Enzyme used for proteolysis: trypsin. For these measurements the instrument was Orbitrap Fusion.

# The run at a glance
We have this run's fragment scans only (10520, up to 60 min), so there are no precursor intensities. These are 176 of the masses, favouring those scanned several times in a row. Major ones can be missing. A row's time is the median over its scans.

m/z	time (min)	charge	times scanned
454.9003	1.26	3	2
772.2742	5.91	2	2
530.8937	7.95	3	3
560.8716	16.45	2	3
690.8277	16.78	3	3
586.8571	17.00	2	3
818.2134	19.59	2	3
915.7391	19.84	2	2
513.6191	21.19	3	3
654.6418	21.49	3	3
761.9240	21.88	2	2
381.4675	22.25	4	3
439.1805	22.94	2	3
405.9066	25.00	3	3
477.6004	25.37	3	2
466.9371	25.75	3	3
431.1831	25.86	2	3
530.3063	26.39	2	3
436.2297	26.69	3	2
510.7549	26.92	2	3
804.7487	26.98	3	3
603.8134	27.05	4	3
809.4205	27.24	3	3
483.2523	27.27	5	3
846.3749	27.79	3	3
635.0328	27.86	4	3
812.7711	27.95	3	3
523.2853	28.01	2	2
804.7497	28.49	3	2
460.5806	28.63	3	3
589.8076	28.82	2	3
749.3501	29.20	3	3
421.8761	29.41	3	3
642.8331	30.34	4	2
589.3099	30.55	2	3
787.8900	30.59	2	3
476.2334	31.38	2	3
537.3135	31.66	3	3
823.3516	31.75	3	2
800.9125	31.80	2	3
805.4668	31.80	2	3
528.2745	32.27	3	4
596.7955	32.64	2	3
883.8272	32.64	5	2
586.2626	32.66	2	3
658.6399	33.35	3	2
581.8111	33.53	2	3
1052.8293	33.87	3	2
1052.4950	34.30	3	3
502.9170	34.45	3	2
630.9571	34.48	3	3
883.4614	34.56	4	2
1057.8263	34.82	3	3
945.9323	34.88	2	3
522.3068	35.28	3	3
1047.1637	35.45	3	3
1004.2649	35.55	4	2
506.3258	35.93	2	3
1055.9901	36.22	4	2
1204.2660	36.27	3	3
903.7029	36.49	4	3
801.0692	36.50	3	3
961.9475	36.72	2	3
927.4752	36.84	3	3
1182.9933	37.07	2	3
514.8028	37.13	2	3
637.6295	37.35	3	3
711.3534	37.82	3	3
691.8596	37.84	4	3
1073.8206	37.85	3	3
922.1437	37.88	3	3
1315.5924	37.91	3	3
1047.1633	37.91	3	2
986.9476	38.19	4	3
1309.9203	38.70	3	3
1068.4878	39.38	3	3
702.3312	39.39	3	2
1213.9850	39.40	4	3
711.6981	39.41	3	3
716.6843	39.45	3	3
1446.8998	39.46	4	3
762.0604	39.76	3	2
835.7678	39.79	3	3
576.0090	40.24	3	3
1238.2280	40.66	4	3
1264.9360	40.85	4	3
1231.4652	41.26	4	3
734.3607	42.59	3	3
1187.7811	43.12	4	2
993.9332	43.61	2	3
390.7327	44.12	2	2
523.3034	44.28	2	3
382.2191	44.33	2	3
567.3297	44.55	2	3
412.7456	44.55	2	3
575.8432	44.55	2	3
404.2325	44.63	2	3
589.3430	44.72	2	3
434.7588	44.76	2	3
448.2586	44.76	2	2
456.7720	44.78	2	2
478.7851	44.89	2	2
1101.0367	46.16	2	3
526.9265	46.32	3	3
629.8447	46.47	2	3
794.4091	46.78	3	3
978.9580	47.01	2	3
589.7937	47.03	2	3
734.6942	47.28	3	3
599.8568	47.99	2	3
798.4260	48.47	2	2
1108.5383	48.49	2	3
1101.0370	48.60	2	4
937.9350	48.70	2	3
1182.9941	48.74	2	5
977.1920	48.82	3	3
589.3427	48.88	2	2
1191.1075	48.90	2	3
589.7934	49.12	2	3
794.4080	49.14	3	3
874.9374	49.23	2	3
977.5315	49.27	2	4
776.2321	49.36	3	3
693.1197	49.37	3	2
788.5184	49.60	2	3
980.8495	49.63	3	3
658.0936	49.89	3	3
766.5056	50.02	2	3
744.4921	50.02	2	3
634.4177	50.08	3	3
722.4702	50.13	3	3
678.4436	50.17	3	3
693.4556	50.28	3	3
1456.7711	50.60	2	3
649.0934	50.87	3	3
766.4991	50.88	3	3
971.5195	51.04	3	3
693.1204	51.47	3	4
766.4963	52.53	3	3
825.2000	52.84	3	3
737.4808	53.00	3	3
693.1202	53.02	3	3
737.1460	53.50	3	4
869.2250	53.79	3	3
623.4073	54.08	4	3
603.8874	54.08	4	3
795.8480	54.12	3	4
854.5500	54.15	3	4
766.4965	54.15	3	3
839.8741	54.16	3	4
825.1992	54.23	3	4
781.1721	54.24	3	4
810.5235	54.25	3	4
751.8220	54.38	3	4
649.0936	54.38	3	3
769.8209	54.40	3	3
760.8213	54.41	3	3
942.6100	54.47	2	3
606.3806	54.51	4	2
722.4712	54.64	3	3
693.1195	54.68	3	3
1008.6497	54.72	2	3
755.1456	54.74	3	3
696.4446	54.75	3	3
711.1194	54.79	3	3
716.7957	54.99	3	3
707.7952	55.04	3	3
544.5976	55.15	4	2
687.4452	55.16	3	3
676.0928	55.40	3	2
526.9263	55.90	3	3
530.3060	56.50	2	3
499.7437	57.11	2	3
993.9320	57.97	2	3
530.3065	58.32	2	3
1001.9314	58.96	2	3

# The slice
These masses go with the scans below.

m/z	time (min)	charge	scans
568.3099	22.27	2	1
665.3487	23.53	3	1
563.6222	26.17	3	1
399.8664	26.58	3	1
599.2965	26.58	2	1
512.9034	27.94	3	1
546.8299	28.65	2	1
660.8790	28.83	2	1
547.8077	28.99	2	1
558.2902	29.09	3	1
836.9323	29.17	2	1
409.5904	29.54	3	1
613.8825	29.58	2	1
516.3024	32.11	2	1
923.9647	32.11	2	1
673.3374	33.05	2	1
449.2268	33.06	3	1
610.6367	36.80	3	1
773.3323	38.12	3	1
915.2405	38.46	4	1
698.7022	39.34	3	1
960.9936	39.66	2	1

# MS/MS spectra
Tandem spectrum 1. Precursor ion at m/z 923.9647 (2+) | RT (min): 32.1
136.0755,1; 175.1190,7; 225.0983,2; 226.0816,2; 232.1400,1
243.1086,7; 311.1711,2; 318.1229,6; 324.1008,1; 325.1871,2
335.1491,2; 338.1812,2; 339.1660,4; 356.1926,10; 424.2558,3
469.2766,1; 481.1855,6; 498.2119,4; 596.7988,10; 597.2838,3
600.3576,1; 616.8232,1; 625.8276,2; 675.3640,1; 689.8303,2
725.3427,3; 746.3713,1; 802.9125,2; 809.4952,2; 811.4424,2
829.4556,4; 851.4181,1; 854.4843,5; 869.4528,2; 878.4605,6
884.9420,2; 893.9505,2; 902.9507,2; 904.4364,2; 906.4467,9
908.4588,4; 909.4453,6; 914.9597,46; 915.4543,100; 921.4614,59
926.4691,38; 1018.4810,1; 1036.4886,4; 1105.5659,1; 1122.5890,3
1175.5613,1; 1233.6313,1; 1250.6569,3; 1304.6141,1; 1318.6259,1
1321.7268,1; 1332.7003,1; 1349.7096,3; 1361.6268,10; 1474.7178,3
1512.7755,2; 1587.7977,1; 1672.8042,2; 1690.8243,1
Putative IDs:
1) QNLIGERDPVQVYC(+57.02)R - firm, 99%
Assignments:
y1+: 175.1190
y2+: 335.1491
y3+: 498.2119
y4+: 597.2838
y5+: 725.3427
y7+: 921.4614
y8+: 1036.4886
y9++: 596.7988
y11++: 689.8303
y12++: 746.3713
y13++: 802.9125
b2+: 243.1086
b3+: 356.1926
b4+: 469.2766
b7+: 811.4424
b8+: 926.4691
b10+: 1122.5890
b11+: 1250.6569
b11++: 625.8276
b12+: 1349.7096
b12++: 675.3640
b13+: 1512.7755
b14+: 1672.8042
y2-NH3+: 318.1229
y3-NH3+: 481.1855
y7-NH3+: 904.4364
y8-H2O+: 1018.4810
y9-NH3+: 1175.5613
y10-NH3+: 1304.6141
y11-NH3+: 1361.6268
y12-NH3+: 1474.7178
y13-NH3+: 1587.7977
y14-NH3++: 851.4181
b2-H2O+: 225.0983
b2-NH3+: 226.0816
b3-H2O+: 338.1812
b3-NH3+: 339.1660
b8-H2O+: 908.4588
b8-NH3+: 909.4453
b10-NH3+: 1105.5659
b11-NH3+: 1233.6313
b11-H2O++: 616.8232
b12-NH3+: 1332.7003
a12+: 1321.7268
parent-H2O++: 914.9597
parent-NH3++: 915.4543
int YC(+57.02): 324.1008
int PVQ: 325.1871
int PVQV: 424.2558
immonium Y: 136.0755

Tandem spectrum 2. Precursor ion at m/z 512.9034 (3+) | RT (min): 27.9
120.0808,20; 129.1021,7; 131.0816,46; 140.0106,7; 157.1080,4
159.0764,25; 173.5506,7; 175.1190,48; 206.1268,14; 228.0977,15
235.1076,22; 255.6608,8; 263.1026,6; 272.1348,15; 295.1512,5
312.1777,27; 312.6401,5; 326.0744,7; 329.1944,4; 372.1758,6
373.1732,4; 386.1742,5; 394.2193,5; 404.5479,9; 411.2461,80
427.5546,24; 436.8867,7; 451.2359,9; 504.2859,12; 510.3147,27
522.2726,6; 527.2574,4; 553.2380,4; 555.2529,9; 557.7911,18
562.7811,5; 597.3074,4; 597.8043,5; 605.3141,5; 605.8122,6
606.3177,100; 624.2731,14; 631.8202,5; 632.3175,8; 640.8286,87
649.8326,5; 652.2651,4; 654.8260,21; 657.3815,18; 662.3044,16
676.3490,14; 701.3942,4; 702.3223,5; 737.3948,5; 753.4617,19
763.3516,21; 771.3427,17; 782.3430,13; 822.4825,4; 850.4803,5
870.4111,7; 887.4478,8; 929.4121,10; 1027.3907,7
Putative IDs:
1) SAS(+79.97)PARDDFVVHR - firm, 99%
Assignments:
y1+: 175.1190
y2+: 312.1777
y3+: 411.2461
y3++: 206.1268
y4+: 510.3147
y4++: 255.6608
y5+: 657.3815
y5++: 329.1944
y8++: 522.2726
y9++: 557.7911
y10++: 606.3177
y10+++: 404.5479
b2+: 159.0764
b3+: 326.0744
b9+: 1027.3907
y1-H2O+: 157.1080
y2-NH3+: 295.1512
y3-NH3+: 394.2193
y7-NH3+: 870.4111
y10-H2O++: 597.3074
y10-NH3++: 597.8043
y11-H3PO4++: 640.8286
y12-H3PO4++: 676.3490
b3-H3PO4+: 228.0977
b8-H3PO4+: 782.3430
b9-H3PO4+: 929.4121
a2+: 131.0816
int DF-CO: 235.1076
int DF: 263.1026
int RD: 272.1348
int PARDD: 555.2529
int PARDDF: 702.3223
immonium F: 120.0808

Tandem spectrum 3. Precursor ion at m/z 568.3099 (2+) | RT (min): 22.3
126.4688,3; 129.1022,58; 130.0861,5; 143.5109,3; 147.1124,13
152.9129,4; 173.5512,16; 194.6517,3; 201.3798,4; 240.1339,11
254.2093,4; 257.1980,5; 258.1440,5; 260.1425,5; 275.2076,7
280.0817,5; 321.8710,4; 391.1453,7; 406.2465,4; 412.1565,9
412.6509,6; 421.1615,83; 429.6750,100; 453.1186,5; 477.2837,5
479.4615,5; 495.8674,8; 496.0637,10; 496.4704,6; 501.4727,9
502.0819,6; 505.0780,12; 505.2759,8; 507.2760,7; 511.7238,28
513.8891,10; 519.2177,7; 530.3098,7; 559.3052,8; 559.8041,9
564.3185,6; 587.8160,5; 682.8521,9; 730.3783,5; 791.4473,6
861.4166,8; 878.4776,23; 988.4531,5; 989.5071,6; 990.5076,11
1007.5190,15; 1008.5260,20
Putative IDs:
1) KESGGLSAMKK - firm, 99%
Assignments:
y1+: 147.1124
y2+: 275.2076
y3+: 406.2465
y4+: 477.2837
y5+: 564.3185
y8+: 791.4473
y9+: 878.4776
y10+: 1007.5190
b2+: 258.1440
b8+: 730.3783
b9+: 861.4166
b10+: 989.5071
y1-H2O+: 129.1022
y1-NH3+: 130.0861
y2-H2O+: 257.1980
y10-NH3+: 990.5076
b2-H2O+: 240.1339
parent-H2O++: 559.3052
parent-NH3++: 559.8041

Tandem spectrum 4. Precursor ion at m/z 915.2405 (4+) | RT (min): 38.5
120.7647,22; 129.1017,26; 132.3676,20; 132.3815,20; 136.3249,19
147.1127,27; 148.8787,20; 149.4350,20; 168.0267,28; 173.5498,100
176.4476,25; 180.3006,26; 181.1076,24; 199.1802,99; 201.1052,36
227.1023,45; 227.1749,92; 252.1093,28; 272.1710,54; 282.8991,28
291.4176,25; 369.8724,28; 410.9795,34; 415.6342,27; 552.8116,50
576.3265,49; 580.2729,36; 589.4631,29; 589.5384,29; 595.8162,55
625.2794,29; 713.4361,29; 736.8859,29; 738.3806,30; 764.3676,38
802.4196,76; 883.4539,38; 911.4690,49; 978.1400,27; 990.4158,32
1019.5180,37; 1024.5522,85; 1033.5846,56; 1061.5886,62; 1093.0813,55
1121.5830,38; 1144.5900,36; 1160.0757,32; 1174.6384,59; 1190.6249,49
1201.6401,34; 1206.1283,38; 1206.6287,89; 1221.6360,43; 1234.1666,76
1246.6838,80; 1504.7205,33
Putative IDs:
1) LLAQVSGGHAVAAAPEPPRPQPPPQPMSLLQM(+15.99)LNK at M+1 - tentative, 40%
2) LLAQVSGGHAVAAAPEPPRPQPPPQPM(+15.99)SLLQMLNK at M+1 - speculative, 20%
Same sequence; the site is what is uncertain.
Assignments for the first candidate:
y1+: 147.1127
y10+: 1190.6249
y10++: 595.8162
y19++: 1093.0813
y21++: 1206.1283
b2+: 227.1749
b11+: 1033.5846
b12++: 552.8116
b14+: 1246.6838
b21++: 1024.5522
b25++: 1234.1666
y1-H2O+: 129.1017
a2+: 199.1802
int GGH: 252.1093
int PPRPQ: 576.3265
y21++ isotope: 1206.6287

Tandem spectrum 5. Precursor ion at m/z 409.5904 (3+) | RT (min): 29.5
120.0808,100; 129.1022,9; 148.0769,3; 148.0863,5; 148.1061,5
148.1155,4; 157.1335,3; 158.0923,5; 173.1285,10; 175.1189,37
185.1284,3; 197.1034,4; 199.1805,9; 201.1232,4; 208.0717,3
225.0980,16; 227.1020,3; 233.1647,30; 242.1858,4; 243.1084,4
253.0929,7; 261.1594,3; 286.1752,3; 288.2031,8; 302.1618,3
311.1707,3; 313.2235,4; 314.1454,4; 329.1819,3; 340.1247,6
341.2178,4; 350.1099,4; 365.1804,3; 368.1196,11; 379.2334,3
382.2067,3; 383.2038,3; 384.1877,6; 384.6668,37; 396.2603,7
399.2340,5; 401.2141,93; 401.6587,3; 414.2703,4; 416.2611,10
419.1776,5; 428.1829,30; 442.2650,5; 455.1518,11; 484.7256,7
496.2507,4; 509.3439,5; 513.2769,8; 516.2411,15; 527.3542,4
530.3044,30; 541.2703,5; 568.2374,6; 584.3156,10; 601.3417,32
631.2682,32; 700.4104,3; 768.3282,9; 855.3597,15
Putative IDs:
1) LKAITVANQIR - good, 95%
Assignments:
y1+: 175.1189
y2+: 288.2031
y3+: 416.2611
y4+: 530.3044
y5+: 601.3417
y6+: 700.4104
b2+: 242.1858
b3+: 313.2235
b5+: 527.3542
y1-NH3+: 158.0923
y3-NH3+: 399.2340
y4-NH3+: 513.2769
y5-NH3+: 584.3156
b5-H2O+: 509.3439
int AIT: 286.1752
int ANQ: 314.1454
int KAIT: 414.2703
Likely also present: FLLSHDDPER/3 at m/z 410.20, with b2+ 261.1594, y3+ 401.2141, y4+ 516.2411, y5+ 631.2682, y6+ 768.3282, y7+ 855.3597

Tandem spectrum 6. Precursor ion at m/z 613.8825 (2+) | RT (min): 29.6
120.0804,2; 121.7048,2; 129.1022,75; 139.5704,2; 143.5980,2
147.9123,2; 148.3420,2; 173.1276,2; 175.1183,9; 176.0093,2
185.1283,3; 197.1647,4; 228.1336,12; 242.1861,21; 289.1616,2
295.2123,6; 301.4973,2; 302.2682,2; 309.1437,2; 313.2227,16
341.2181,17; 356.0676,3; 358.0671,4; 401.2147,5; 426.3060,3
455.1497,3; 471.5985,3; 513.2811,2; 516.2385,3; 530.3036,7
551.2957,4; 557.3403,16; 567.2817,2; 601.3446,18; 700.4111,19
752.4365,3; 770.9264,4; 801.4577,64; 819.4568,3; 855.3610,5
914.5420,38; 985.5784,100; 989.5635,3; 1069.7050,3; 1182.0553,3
The same neutral mass as scan 5, at another charge and at about the same time. Recurring here: that scan's b2+, b3+, y1+, y4+, y5+ and y6+.
Putative IDs:
1) LKAITVANQIR - firm, 99%
Assignments:
y1+: 175.1183
y4+: 530.3036
y5+: 601.3446
y6+: 700.4111
y7+: 801.4577
y8+: 914.5420
y9+: 985.5784
y10++: 557.3403
b2+: 242.1861
b3+: 313.2227
b4+: 426.3060
y4-NH3+: 513.2811
b3-H2O+: 295.2123
int AI: 185.1283

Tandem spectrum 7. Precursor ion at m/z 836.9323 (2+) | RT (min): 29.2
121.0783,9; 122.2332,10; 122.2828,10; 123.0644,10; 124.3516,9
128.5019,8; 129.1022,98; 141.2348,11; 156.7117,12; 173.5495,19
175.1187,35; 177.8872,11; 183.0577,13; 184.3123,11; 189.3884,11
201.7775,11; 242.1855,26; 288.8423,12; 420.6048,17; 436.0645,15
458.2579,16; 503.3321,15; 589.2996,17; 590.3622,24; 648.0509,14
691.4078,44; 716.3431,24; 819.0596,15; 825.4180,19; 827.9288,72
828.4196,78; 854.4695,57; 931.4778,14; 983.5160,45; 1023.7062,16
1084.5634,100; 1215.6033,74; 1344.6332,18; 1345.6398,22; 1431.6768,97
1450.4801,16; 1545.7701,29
Putative IDs:
1) KLSEMTEYTSSLKR - firm, 99%
Assignments:
y1+: 175.1187
y4+: 503.3321
y5+: 590.3622
y6+: 691.4078
y7+: 854.4695
y8+: 983.5160
y9+: 1084.5634
y10+: 1215.6033
y11+: 1344.6332
y12+: 1431.6768
y12++: 716.3431
b2+: 242.1855
b4+: 458.2579
b5+: 589.2996
parent-H2O++: 827.9288
parent-NH3++: 828.4196
y11+ isotope: 1345.6398

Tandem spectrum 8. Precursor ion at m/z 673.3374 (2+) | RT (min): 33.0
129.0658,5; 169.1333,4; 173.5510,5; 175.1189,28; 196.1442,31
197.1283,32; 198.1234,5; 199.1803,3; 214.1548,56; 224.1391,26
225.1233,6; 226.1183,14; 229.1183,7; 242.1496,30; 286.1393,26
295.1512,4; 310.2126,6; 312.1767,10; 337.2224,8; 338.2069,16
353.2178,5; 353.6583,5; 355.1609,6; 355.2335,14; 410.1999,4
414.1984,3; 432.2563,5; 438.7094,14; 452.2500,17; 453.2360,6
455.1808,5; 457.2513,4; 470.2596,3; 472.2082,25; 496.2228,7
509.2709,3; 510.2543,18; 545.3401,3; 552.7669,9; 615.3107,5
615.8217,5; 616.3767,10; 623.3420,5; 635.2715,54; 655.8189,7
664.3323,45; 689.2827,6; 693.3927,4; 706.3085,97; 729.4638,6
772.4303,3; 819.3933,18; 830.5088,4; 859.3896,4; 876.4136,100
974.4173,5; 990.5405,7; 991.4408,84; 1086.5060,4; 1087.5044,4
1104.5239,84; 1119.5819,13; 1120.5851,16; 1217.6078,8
Putative IDs:
1) QLLDGLAYC(+57.02)HR - firm, 99%
Assignments:
y1+: 175.1189
y2+: 312.1767
y3+: 472.2082
y4+: 635.2715
y5+: 706.3085
y5++: 353.6583
y6+: 819.3933
y6++: 410.1999
y7+: 876.4136
y7++: 438.7094
y8+: 991.4408
y8++: 496.2228
y9+: 1104.5239
y9++: 552.7669
y10+: 1217.6078
b2+: 242.1496
b3+: 355.2335
b4+: 470.2596
y2-NH3+: 295.1512
y3-NH3+: 455.1808
y5-NH3+: 689.2827
y7-NH3+: 859.3896
y8-NH3+: 974.4173
y9-H2O+: 1086.5060
y9-NH3+: 1087.5044
b2-H2O+: 224.1391
b2-NH3+: 225.1233
b3-H2O+: 337.2224
b3-NH3+: 338.2069
b4-H2O+: 452.2500
b4-NH3+: 453.2360
b5-H2O+: 509.2709
b5-NH3+: 510.2543
b6-NH3+: 623.3420
b7-H2O+: 693.3927
a2+: 214.1548
parent-H2O++: 664.3323
int LD: 229.1183
int LDG: 286.1393

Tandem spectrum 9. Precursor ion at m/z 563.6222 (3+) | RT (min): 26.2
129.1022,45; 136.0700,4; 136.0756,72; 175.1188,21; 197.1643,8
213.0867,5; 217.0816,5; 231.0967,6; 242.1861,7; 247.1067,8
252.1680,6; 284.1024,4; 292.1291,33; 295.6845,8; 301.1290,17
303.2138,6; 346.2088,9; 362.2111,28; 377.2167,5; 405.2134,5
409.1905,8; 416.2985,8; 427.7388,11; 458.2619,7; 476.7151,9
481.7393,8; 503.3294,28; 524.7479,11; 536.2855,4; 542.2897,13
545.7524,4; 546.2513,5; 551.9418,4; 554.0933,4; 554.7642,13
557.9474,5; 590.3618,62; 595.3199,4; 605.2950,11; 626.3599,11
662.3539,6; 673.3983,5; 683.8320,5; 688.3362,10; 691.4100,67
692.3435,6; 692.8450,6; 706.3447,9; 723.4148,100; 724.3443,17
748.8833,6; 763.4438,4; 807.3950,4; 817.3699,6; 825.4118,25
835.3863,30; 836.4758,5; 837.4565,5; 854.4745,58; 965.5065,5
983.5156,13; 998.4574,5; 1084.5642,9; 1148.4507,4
Relative to scan 7, this peptide measures about 15.99 Da heavier. Shared peaks include scan 7's b4+, y1+, y4+, y5+, y6+, y7+, y8+ and y9+. Moved by the same mass, divided by the ion's charge: that scan's b5+ to 605.2950, y12++ to 724.3443.
Putative IDs:
1) KLSEM(+15.99)TEYTSSLKR - firm, 99%
Assignments:
y1+: 175.1188
y2+: 303.2138
y3+: 416.2985
y4+: 503.3294
y4++: 252.1680
y5+: 590.3618
y5++: 295.6845
y6+: 691.4100
y6++: 346.2088
y7+: 854.4745
y7++: 427.7388
y8+: 983.5156
y9+: 1084.5642
y12++: 724.3443
b2+: 242.1861
b4+: 458.2619
b5+: 605.2950
b6+: 706.3447
b7+: 835.3863
b8+: 998.4574
y6-H2O+: 673.3983
y8-H2O+: 965.5065
y12-CH4SO++: 692.3435
b6-H2O+: 688.3362
b7-H2O+: 817.3699
b7-H2O++: 409.1905
a7+: 807.3950
parent-CH4SO+++: 542.2897
parent-NH3+++: 557.9474
int TE-H2O: 213.0867
int SE: 217.0816
int TE: 231.0967
immonium Y: 136.0756
y12-CH4SO++ isotope: 692.8450

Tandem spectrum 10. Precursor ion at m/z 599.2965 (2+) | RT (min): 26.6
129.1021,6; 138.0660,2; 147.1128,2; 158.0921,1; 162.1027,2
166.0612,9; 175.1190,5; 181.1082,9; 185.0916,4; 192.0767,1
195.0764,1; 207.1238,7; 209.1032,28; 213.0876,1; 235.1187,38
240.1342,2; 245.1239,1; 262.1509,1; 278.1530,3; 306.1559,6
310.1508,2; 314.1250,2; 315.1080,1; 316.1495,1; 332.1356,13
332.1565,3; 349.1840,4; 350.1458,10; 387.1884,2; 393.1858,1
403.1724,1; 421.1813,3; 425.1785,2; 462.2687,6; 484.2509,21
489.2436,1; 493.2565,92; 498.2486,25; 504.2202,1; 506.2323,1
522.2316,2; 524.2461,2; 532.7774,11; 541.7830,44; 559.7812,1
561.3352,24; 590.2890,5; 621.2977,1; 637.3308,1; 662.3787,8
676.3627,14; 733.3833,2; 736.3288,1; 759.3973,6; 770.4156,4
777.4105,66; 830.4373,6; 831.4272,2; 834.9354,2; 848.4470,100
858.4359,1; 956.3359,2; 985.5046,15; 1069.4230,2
Putative IDs:
1) DPHATDVISSR - firm, 99%
Assignments:
y1+: 175.1190
y2+: 262.1509
y3+: 349.1840
y4+: 462.2687
y5+: 561.3352
y6+: 676.3627
y7+: 777.4105
y8+: 848.4470
y9+: 985.5046
y9++: 493.2565
y10++: 541.7830
b2+: 213.0876
b3+: 350.1458
b4+: 421.1813
b5+: 522.2316
b7+: 736.3288
y1-NH3+: 158.0921
y2-NH3+: 245.1239
y3-NH3+: 332.1565
y7-H2O+: 759.3973
y8-H2O+: 830.4373
y8-NH3+: 831.4272
y9-H2O++: 484.2509
y10-H2O++: 532.7774
b2-H2O+: 195.0764
b3-H2O+: 332.1356
b4-H2O+: 403.1724
b5-H2O+: 504.2202
a2+: 185.0916
a4+: 393.1858
parent-H2O++: 590.2890
int HA-CO: 181.1082
int PH-CO: 207.1238
int HA: 209.1032
int PH: 235.1187
int PHA: 306.1559
int HAT: 310.1508
int TDV: 316.1495
int ATDV: 387.1884
int HATD: 425.1785
int PHATDV: 621.2977

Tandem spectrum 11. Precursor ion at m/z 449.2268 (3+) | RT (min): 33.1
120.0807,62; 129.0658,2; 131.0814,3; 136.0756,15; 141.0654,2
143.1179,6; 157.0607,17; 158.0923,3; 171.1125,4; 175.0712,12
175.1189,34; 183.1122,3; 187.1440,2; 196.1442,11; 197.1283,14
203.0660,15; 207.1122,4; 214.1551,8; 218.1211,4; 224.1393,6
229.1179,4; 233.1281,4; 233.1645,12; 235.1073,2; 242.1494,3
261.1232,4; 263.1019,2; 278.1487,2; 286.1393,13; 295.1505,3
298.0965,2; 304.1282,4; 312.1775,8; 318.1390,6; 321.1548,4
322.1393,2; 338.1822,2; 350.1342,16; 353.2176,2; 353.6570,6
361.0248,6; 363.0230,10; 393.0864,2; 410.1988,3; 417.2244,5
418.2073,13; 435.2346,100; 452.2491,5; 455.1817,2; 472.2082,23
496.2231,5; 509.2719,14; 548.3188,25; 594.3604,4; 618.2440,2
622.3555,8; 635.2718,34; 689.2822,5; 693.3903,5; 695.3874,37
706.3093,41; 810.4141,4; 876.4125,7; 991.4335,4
The same neutral mass as scan 8, at another charge and at about the same time. Recurring here: that scan's y3+, y4+, y5+, y5++, y6++, y7+, y8+ and y8++.
Putative IDs:
1) QLLDGLAYC(+57.02)HR - firm, 99%
Assignments:
y1+: 175.1189
y2+: 312.1775
y3+: 472.2082
y4+: 635.2718
y4++: 318.1390
y5+: 706.3093
y5++: 353.6570
y6++: 410.1988
y7+: 876.4125
y8+: 991.4335
y8++: 496.2231
b2+: 242.1494
y1-NH3+: 158.0923
y2-NH3+: 295.1505
y3-NH3+: 455.1817
y4-NH3+: 618.2440
y5-NH3+: 689.2822
b2-H2O+: 224.1393
b4-H2O+: 452.2491
b5-H2O+: 509.2719
b6-H2O+: 622.3555
b7-H2O+: 693.3903
a2+: 214.1551
int LDG: 286.1393
immonium Y: 136.0756
Likely also present: SDFIPYR/2 at m/z 449.23, with b2+ 203.0660, y2+ 338.1822, b3+ 350.1342, y3+ 435.2346, y4+ 548.3188, y5+ 695.3874, y6+ 810.4141

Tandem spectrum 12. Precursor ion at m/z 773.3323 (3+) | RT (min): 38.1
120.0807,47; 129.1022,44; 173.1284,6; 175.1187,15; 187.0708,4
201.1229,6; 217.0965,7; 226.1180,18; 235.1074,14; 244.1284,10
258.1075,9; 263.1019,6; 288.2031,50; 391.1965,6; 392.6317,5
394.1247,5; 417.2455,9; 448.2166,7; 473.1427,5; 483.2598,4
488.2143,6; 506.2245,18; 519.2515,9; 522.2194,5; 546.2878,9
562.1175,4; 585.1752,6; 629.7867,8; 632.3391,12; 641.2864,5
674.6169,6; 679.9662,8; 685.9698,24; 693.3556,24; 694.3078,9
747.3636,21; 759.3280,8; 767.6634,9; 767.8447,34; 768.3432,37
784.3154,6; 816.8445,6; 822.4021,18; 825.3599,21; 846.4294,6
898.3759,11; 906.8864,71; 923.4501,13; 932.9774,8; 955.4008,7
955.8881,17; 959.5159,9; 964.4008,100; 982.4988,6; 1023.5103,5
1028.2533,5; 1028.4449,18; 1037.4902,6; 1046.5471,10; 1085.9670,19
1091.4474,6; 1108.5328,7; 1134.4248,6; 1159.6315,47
Putative IDs:
1) FDKDYDFEQANTEFEELR with a sodium ion in place of a proton (+21.982 Da) (unlocalised) - good, 90%
Assignments:
y1+: 175.1187
y2+: 288.2031
y3+: 417.2455
y4+: 546.2878
y5+: 693.3556
y6+: 822.4021
y7+: 923.4501
y8+: 1037.4902
y8++: 519.2515
y9+: 1108.5328
y11++: 694.3078
y12++: 767.8447
y13++: 825.3599
y14++: 906.8864
y15++: 964.4008
y16++: 1028.4449
y16+++: 685.9698
y17++: 1085.9670
b2+: 263.1019
b3+: 391.1965
b4+: 506.2245
b6+: 784.3154
y12-NH3++: 759.3280
y13-NH3++: 816.8445
y14-NH3++: 898.3759
y15-H2O++: 955.4008
y15-NH3++: 955.8881
b4-H2O+: 488.2143
a2+: 235.1074
parent-NH3+++: 767.6634
int DK: 244.1284
int DYD: 394.1247
int DKDY: 522.2194
immonium F: 120.0807
y12++ isotope: 768.3432

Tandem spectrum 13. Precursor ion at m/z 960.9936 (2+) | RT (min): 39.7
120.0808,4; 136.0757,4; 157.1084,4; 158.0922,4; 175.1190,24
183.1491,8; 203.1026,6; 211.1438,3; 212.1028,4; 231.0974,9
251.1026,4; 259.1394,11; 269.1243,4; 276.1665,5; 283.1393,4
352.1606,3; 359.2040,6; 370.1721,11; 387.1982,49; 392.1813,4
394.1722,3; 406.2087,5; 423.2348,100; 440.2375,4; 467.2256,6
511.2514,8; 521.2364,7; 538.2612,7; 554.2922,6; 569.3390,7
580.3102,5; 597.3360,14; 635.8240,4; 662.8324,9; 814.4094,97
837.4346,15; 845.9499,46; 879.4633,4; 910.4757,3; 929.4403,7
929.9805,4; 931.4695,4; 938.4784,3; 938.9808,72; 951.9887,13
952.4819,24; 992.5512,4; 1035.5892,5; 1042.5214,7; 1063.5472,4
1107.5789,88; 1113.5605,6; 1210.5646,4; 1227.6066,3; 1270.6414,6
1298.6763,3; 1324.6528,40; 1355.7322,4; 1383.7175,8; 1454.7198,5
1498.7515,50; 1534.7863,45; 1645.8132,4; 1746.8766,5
Putative IDs:
1) TERPIPNALDYIDFTR - firm, 99%
Assignments:
y1+: 175.1190
y2+: 276.1665
y3+: 423.2348
y4+: 538.2612
y6+: 814.4094
y7+: 929.4403
y8+: 1042.5214
y9+: 1113.5605
y10+: 1227.6066
y11+: 1324.6528
y11++: 662.8324
y13+: 1534.7863
y14++: 845.9499
y15++: 910.4757
b2+: 231.0974
b3+: 387.1982
b5+: 597.3360
b8+: 879.4633
b8++: 440.2375
b9+: 992.5512
b10+: 1107.5789
b10++: 554.2922
b11+: 1270.6414
b11++: 635.8240
b12+: 1383.7175
b13+: 1498.7515
b14+: 1645.8132
b15+: 1746.8766
y1-H2O+: 157.1084
y1-NH3+: 158.0922
y2-NH3+: 259.1394
y3-NH3+: 406.2087
y4-NH3+: 521.2364
y10-NH3+: 1210.5646
y14-NH3++: 837.4346
b3-NH3+: 370.1721
b4-NH3+: 467.2256
b5-NH3+: 580.3102
a2+: 203.1026
a3+: 359.2040
a5+: 569.3390
a12+: 1355.7322
parent-H2O++: 951.9887
parent-NH3++: 952.4819
int PI-CO: 183.1491
int PI: 211.1438
int PN: 212.1028
int PNA: 283.1393
int LDY: 392.1813
int PNALD: 511.2514
immonium F: 120.0808
immonium Y: 136.0757

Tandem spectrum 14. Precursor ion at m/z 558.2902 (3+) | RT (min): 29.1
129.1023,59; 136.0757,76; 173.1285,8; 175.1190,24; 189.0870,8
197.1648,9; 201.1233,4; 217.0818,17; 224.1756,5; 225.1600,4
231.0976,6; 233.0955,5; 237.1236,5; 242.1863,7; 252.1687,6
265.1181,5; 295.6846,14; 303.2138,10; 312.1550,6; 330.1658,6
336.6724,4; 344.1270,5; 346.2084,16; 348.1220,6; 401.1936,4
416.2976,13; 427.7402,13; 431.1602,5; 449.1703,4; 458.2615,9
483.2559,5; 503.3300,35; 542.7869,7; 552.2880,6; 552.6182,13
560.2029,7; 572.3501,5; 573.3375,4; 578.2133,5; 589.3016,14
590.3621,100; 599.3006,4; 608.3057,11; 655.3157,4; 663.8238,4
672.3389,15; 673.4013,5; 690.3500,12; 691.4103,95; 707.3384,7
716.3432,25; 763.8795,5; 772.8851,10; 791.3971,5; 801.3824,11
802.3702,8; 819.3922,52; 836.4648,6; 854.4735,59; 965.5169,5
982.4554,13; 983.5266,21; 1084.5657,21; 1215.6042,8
The same neutral mass as scan 7, in a different charge state and at about the same time. Recurring here: scan 7's y1+, y4+, y5+, y6+, y7+, y9+, y10+ and y12++.
Putative IDs:
1) KLSEMTEYTSSLKR - firm, 99%
Assignments:
y1+: 175.1190
y2+: 303.2138
y3+: 416.2976
y4+: 503.3300
y4++: 252.1687
y5+: 590.3621
y5++: 295.6846
y6+: 691.4103
y6++: 346.2084
y7+: 854.4735
y7++: 427.7402
y9+: 1084.5657
y9++: 542.7869
y10+: 1215.6042
y10++: 608.3057
y12++: 716.3432
y13++: 772.8851
b2+: 242.1863
b4+: 458.2615
b5+: 589.3016
b6+: 690.3500
b7+: 819.3922
b8+: 982.4554
y5-H2O+: 572.3501
y5-NH3+: 573.3375
y6-H2O+: 673.4013
y7-H2O+: 836.4648
y8-H2O++: 483.2559
y10-H2O++: 599.3006
y11-H2O++: 663.8238
y12-H2O++: 707.3384
y13-H2O++: 763.8795
b2-H2O+: 224.1756
b2-NH3+: 225.1600
b6-H2O+: 672.3389
b6-H2O++: 336.6724
b7-H2O+: 801.3824
b7-NH3+: 802.3702
b7-H2O++: 401.1936
a7+: 791.3971
parent-H2O+++: 552.2880
parent-NH3+++: 552.6182
int LS-CO: 173.1285
int TS: 189.0870
int LS: 201.1233
int SE: 217.0818
int TE: 231.0976
int MT: 233.0955
int YT-CO: 237.1236
int YT: 265.1181
int LSE-H2O: 312.1550
int LSE: 330.1658
int SEM: 348.1220
int SEMT: 449.1703
immonium Y: 136.0757

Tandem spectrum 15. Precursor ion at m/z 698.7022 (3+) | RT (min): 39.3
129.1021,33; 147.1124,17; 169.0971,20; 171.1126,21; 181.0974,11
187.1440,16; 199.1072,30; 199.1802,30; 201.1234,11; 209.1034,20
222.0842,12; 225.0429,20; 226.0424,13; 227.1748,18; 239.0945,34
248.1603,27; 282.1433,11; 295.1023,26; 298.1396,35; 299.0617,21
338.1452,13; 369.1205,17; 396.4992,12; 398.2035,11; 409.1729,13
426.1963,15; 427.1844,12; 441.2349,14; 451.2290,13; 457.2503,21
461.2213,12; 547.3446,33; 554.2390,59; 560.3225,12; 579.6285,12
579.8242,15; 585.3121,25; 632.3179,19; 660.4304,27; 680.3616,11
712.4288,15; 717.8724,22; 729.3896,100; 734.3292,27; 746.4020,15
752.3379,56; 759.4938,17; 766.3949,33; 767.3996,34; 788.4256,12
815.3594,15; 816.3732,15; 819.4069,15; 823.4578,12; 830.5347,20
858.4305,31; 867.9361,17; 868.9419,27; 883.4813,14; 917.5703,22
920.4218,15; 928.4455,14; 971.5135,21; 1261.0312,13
Putative IDs:
1) HAELCPTPAEQSAVLSLVTK - firm, 99%
Assignments:
y1+: 147.1124
y2+: 248.1603
y5+: 547.3446
y6+: 660.4304
y7+: 759.4938
y8+: 830.5347
y9+: 917.5703
b2+: 209.1034
b3+: 338.1452
b4+: 451.2290
b5+: 554.2390
b7+: 752.3379
b9+: 920.4218
y1-H2O+: 129.1021
b7-H2O+: 734.3292
int PAE: 298.1396
int PAEQ: 426.1963

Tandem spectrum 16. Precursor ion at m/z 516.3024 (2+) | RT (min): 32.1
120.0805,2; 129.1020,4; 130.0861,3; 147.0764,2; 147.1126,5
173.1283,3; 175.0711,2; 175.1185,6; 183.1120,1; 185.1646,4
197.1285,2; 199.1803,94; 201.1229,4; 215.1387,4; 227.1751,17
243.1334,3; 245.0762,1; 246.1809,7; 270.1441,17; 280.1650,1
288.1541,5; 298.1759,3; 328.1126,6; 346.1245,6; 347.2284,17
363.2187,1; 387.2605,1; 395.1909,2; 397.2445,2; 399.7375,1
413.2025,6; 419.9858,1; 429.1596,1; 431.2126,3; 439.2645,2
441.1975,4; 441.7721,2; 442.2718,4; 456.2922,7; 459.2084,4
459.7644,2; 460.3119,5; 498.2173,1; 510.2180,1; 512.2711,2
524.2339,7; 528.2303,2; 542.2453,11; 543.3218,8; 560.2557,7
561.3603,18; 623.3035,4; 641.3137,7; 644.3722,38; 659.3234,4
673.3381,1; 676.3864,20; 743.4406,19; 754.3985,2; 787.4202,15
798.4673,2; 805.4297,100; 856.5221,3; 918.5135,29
Putative IDs:
1) IIEDTLTVK - firm, 99%
Assignments:
y1+: 147.1126
y2+: 246.1809
y3+: 347.2284
y4+: 460.3119
y5+: 561.3603
y6+: 676.3864
y7+: 805.4297
y8+: 918.5135
y8++: 459.7644
b2+: 227.1751
y1-H2O+: 129.1020
y1-NH3+: 130.0861
y7-H2O+: 787.4202
a2+: 199.1803
int TV-CO: 173.1283
int TV-H2O: 183.1120
int TL-H2O: 197.1285
int TV: 201.1229
int TL: 215.1387
int IE: 243.1334
int ED: 245.0762
int EDT-H2O: 328.1126
int EDT: 346.1245
int DTLT: 431.2126
int IEDT: 459.2084

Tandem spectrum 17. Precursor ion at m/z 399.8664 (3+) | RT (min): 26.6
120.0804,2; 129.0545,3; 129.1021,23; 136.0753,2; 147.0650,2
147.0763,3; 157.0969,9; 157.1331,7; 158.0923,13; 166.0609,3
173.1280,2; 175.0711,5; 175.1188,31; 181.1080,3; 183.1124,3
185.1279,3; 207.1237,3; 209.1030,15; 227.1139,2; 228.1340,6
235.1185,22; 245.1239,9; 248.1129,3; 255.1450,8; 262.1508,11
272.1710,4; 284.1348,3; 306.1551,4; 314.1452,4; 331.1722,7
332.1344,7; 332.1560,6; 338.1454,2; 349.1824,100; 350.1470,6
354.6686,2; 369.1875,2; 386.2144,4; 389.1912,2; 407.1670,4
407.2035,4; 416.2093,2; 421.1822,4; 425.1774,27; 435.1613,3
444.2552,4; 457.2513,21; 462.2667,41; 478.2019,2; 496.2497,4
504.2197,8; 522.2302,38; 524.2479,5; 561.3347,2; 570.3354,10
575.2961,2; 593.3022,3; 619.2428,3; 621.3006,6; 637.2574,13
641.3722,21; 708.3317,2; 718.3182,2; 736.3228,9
Same neutral mass as scan 10, at another charge and at about the same time. Recurring here: that scan's b4+, b5+, b7+, y1+, y2+, y3+, y4+ and y5+.
Putative IDs:
1) DPHATDVISSR - firm, 99%
Assignments:
y1+: 175.1188
y2+: 262.1508
y3+: 349.1824
y4+: 462.2667
y5+: 561.3347
b3+: 350.1470
b4+: 421.1822
b5+: 522.2302
b6+: 637.2574
b7+: 736.3228
y1-NH3+: 158.0923
y2-NH3+: 245.1239
y3-H2O+: 331.1722
y3-NH3+: 332.1560
y4-H2O+: 444.2552
b3-H2O+: 332.1344
b5-H2O+: 504.2197
b6-H2O+: 619.2428
b7-H2O+: 718.3182
a7+: 708.3317
int SS-CO: 147.0763
int SS: 175.0711
int HA-CO: 181.1080
int PH-CO: 207.1237
int HA: 209.1030
int PH: 235.1185
int PHA: 306.1551
int PHAT: 407.2035
int HATD: 425.1774
int PHATDV: 621.3006
Likely also present: GVAIANPR/2 at m/z 399.23, with b2+ 157.0969, b3+ 228.1340, y2+ 272.1710, y3+ 386.2144, y4+ 457.2513, y5+ 570.3354, y6+ 641.3722

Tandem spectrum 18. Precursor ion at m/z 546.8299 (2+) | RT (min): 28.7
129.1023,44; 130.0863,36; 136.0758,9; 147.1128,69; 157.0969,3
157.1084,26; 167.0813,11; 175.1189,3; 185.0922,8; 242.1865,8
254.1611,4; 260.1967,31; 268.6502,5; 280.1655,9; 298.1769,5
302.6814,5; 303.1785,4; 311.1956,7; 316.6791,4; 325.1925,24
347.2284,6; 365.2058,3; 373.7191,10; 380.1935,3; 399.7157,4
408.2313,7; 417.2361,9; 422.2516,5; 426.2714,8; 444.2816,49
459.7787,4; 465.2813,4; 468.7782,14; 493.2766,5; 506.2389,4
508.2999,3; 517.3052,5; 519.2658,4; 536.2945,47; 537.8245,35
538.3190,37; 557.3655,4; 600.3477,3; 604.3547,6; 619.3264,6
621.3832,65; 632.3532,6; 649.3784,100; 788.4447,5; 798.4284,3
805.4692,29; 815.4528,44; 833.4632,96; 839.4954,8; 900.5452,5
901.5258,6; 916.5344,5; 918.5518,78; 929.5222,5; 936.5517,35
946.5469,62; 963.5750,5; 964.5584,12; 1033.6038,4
Putative IDs:
1) RPPANLPSLK - firm, 99%
Assignments:
y1+: 147.1128
y2+: 260.1967
y3+: 347.2284
y4+: 444.2816
y5+: 557.3655
y8+: 839.4954
y9+: 936.5517
y9++: 468.7782
b2+: 254.1611
b4+: 422.2516
b5+: 536.2945
b5++: 268.6502
b6+: 649.3784
b6++: 325.1925
b7++: 373.7191
b8+: 833.4632
b8++: 417.2361
b9+: 946.5469
y1-H2O+: 129.1023
y1-NH3+: 130.0863
y2-H2O+: 242.1865
y4-H2O+: 426.2714
y9-H2O++: 459.7787
b5-NH3+: 519.2658
b6-NH3+: 632.3532
b6-NH3++: 316.6791
b7-NH3++: 365.2058
b8-H2O+: 815.4528
b8-H2O++: 408.2313
b9-NH3+: 929.5222
a5+: 508.2999
a6+: 621.3832
a8+: 805.4692
a9+: 918.5518
parent-H2O++: 537.8245
parent-NH3++: 538.3190
int PS-CO: 157.0969
int PS-H2O: 167.0813
int PS: 185.0922
int LPS-H2O: 280.1655
int LPS: 298.1769
int PPAN: 380.1935
int PPANL: 493.2766

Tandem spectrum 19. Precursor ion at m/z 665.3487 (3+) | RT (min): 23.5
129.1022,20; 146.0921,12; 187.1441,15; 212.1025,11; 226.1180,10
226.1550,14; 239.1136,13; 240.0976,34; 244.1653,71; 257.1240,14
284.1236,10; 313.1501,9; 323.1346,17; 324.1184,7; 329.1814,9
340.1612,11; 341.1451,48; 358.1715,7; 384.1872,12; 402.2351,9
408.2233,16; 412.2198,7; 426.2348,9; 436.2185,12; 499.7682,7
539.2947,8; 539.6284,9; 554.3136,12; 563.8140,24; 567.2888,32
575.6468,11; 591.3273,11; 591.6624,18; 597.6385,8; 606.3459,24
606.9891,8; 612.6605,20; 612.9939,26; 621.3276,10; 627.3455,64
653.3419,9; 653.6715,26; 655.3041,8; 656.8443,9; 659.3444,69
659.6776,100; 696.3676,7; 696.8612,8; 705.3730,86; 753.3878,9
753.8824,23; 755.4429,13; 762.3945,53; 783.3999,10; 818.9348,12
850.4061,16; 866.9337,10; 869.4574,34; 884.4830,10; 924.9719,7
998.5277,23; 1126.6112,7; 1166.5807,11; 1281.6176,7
Putative IDs:
1) QQTINPADKNEKPQSAPK - firm, 99%
Assignments:
y2+: 244.1653
y4+: 402.2351
y6+: 627.3455
y7+: 755.4429
y8+: 884.4830
y9+: 998.5277
y9++: 499.7682
y10+: 1126.6112
y10++: 563.8140
y11++: 621.3276
y12++: 656.8443
y13++: 705.3730
y14++: 762.3945
y15++: 818.9348
y16++: 869.4574
b2+: 257.1240
b3+: 358.1715
b7+: 753.3878
y1-H2O+: 129.1022
y2-H2O+: 226.1550
y13-H2O++: 696.3676
y13-NH3++: 696.8612
y14-NH3++: 753.8824
y17-NH3++: 924.9719
b2-H2O+: 239.1136
b2-NH3+: 240.0976
b3-H2O+: 340.1612
b3-NH3+: 341.1451
b5-H2O+: 567.2888
b8-H2O+: 850.4061
b16-H2O++: 866.9337
parent-H2O+++: 659.3444
parent-NH3+++: 659.6776
int NP: 212.1025
int PQ: 226.1180
int PAD: 284.1236
int PQS: 313.1501
int TIN: 329.1814
int PQSA: 384.1872
int PADK: 412.2198
int TINP: 426.2348
int PADKNE: 655.3041

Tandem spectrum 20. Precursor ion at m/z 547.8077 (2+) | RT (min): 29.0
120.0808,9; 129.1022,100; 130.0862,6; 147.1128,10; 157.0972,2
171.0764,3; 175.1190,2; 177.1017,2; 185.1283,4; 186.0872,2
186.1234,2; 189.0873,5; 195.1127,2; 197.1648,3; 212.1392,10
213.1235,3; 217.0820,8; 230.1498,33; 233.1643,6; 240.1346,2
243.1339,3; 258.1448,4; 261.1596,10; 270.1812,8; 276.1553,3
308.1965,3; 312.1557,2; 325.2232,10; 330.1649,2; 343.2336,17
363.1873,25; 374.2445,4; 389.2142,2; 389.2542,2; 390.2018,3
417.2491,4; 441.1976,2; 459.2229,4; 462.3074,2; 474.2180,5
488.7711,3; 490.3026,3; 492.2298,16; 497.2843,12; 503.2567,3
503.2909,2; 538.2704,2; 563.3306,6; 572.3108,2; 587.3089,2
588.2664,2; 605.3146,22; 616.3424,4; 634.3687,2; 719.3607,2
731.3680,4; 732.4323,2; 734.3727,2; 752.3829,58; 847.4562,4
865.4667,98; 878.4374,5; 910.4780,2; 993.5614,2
Putative IDs:
1) TKLFLESEK - firm, 99%
Assignments:
y1+: 147.1128
y2+: 276.1553
y3+: 363.1873
y4+: 492.2298
y5+: 605.3146
y6+: 752.3829
y7+: 865.4667
y8+: 993.5614
y8++: 497.2843
b2+: 230.1498
b3+: 343.2336
b4+: 490.3026
b6+: 732.4323
y1-H2O+: 129.1022
y1-NH3+: 130.0862
y2-H2O+: 258.1448
y4-H2O+: 474.2180
y5-H2O+: 587.3089
y6-H2O+: 734.3727
y7-H2O+: 847.4562
y8-NH3++: 488.7711
b2-H2O+: 212.1392
b2-NH3+: 213.1235
b3-H2O+: 325.2232
a4+: 462.3074
int ES-CO: 189.0873
int ES: 217.0820
int LF-CO: 233.1643
int LE: 243.1339
int LF: 261.1596
int LES-H2O: 312.1557
int LES: 330.1649
int LFL: 374.2445
int KLF: 389.2542
int FLE: 390.2018
immonium F: 120.0808

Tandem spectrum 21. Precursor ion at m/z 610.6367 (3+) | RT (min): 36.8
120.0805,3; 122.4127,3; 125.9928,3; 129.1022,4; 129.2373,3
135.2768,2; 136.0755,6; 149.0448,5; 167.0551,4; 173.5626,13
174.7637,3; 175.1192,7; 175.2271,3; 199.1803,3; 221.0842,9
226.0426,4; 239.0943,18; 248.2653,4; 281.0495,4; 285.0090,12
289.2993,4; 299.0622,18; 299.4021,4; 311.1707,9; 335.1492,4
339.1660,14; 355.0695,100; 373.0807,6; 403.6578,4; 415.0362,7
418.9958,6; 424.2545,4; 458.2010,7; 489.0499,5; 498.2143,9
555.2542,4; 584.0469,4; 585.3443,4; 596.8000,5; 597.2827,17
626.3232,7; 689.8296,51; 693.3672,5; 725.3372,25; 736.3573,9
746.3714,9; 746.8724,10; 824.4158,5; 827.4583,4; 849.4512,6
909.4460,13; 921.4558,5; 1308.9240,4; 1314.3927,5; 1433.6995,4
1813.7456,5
Relative to scan 1, this peptide measures about 17.03 Da lighter. Recurring here: that scan's y2+, y3+, y4+, y5+, y7+, y9++, y11++ and y12++. Shifted by that mass: that scan's b3+ to 339.1660, b8+ to 909.4460.
Putative IDs:
1) (-17.03)-QNLIGERDPVQVYC(+57.02)R - firm, 99%
Assignments:
y1+: 175.1192
y2+: 335.1492
y3+: 498.2143
y4+: 597.2827
y5+: 725.3372
y6+: 824.4158
y7+: 921.4558
y9++: 596.8000
y11++: 689.8296
y12++: 746.3714
b3+: 339.1660
b8+: 909.4460
a3+: 311.1707
int PVQV: 424.2545
int GERD: 458.2010
immonium Y: 136.0755
y12++ isotope: 746.8724

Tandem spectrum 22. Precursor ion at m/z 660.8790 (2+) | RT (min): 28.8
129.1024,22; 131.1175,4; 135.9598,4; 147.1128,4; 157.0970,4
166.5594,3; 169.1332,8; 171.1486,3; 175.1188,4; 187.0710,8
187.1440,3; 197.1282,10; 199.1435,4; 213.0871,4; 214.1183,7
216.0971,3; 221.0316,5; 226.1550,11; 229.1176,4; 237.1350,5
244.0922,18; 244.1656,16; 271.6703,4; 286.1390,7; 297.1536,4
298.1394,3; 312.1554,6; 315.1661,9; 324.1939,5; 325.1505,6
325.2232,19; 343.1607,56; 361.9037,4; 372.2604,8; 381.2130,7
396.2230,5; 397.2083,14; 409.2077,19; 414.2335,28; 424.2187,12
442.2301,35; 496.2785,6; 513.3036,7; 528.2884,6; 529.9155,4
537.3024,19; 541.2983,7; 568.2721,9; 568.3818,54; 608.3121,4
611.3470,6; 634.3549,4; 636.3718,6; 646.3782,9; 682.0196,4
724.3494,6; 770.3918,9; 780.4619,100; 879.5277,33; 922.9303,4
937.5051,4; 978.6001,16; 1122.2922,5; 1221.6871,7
Putative IDs:
1) NDIVVTKKEFK - good, 90%
Assignments:
y1+: 147.1128
y6+: 780.4619
y7+: 879.5277
y8+: 978.6001
b3+: 343.1607
b4+: 442.2301
b5+: 541.2983
y1-H2O+: 129.1024
b3-H2O+: 325.1505
b4-H2O+: 424.2187
a3+: 315.1661
a4+: 414.2335
a5+: 513.3036

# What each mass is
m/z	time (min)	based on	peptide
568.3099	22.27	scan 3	KESGGLSAMKK
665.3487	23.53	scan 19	QQTINPADKNEKPQSAPK
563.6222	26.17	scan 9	KLSEM(+15.99)TEYTSSLKR
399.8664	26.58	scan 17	DPHATDVISSR
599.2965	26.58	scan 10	DPHATDVISSR
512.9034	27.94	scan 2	SAS(+79.97)PARDDFVVHR
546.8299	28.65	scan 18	RPPANLPSLK
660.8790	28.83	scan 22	NDIVVTKKEFK
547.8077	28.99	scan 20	TKLFLESEK
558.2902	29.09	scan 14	KLSEMTEYTSSLKR
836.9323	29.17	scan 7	KLSEMTEYTSSLKR
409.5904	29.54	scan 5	LKAITVANQIR
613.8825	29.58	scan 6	LKAITVANQIR
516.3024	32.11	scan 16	IIEDTLTVK
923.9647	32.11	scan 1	QNLIGERDPVQVYC(+57.02)R
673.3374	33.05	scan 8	QLLDGLAYC(+57.02)HR
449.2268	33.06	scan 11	QLLDGLAYC(+57.02)HR
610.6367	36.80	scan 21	(-17.03)-QNLIGERDPVQVYC(+57.02)R
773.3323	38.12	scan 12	FDKDYDFEQANTEFEELR with a sodium ion in place of a proton (+21.982 Da) (unlocalised)
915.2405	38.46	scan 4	LLAQVSGGHAVAAAPEPPRPQPPPQPMSLLQM(+15.99)LNK at M+1 (only a guess)
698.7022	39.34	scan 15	HAELCPTPAEQSAVLSLVTK
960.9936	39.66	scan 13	TERPIPNALDYIDFTR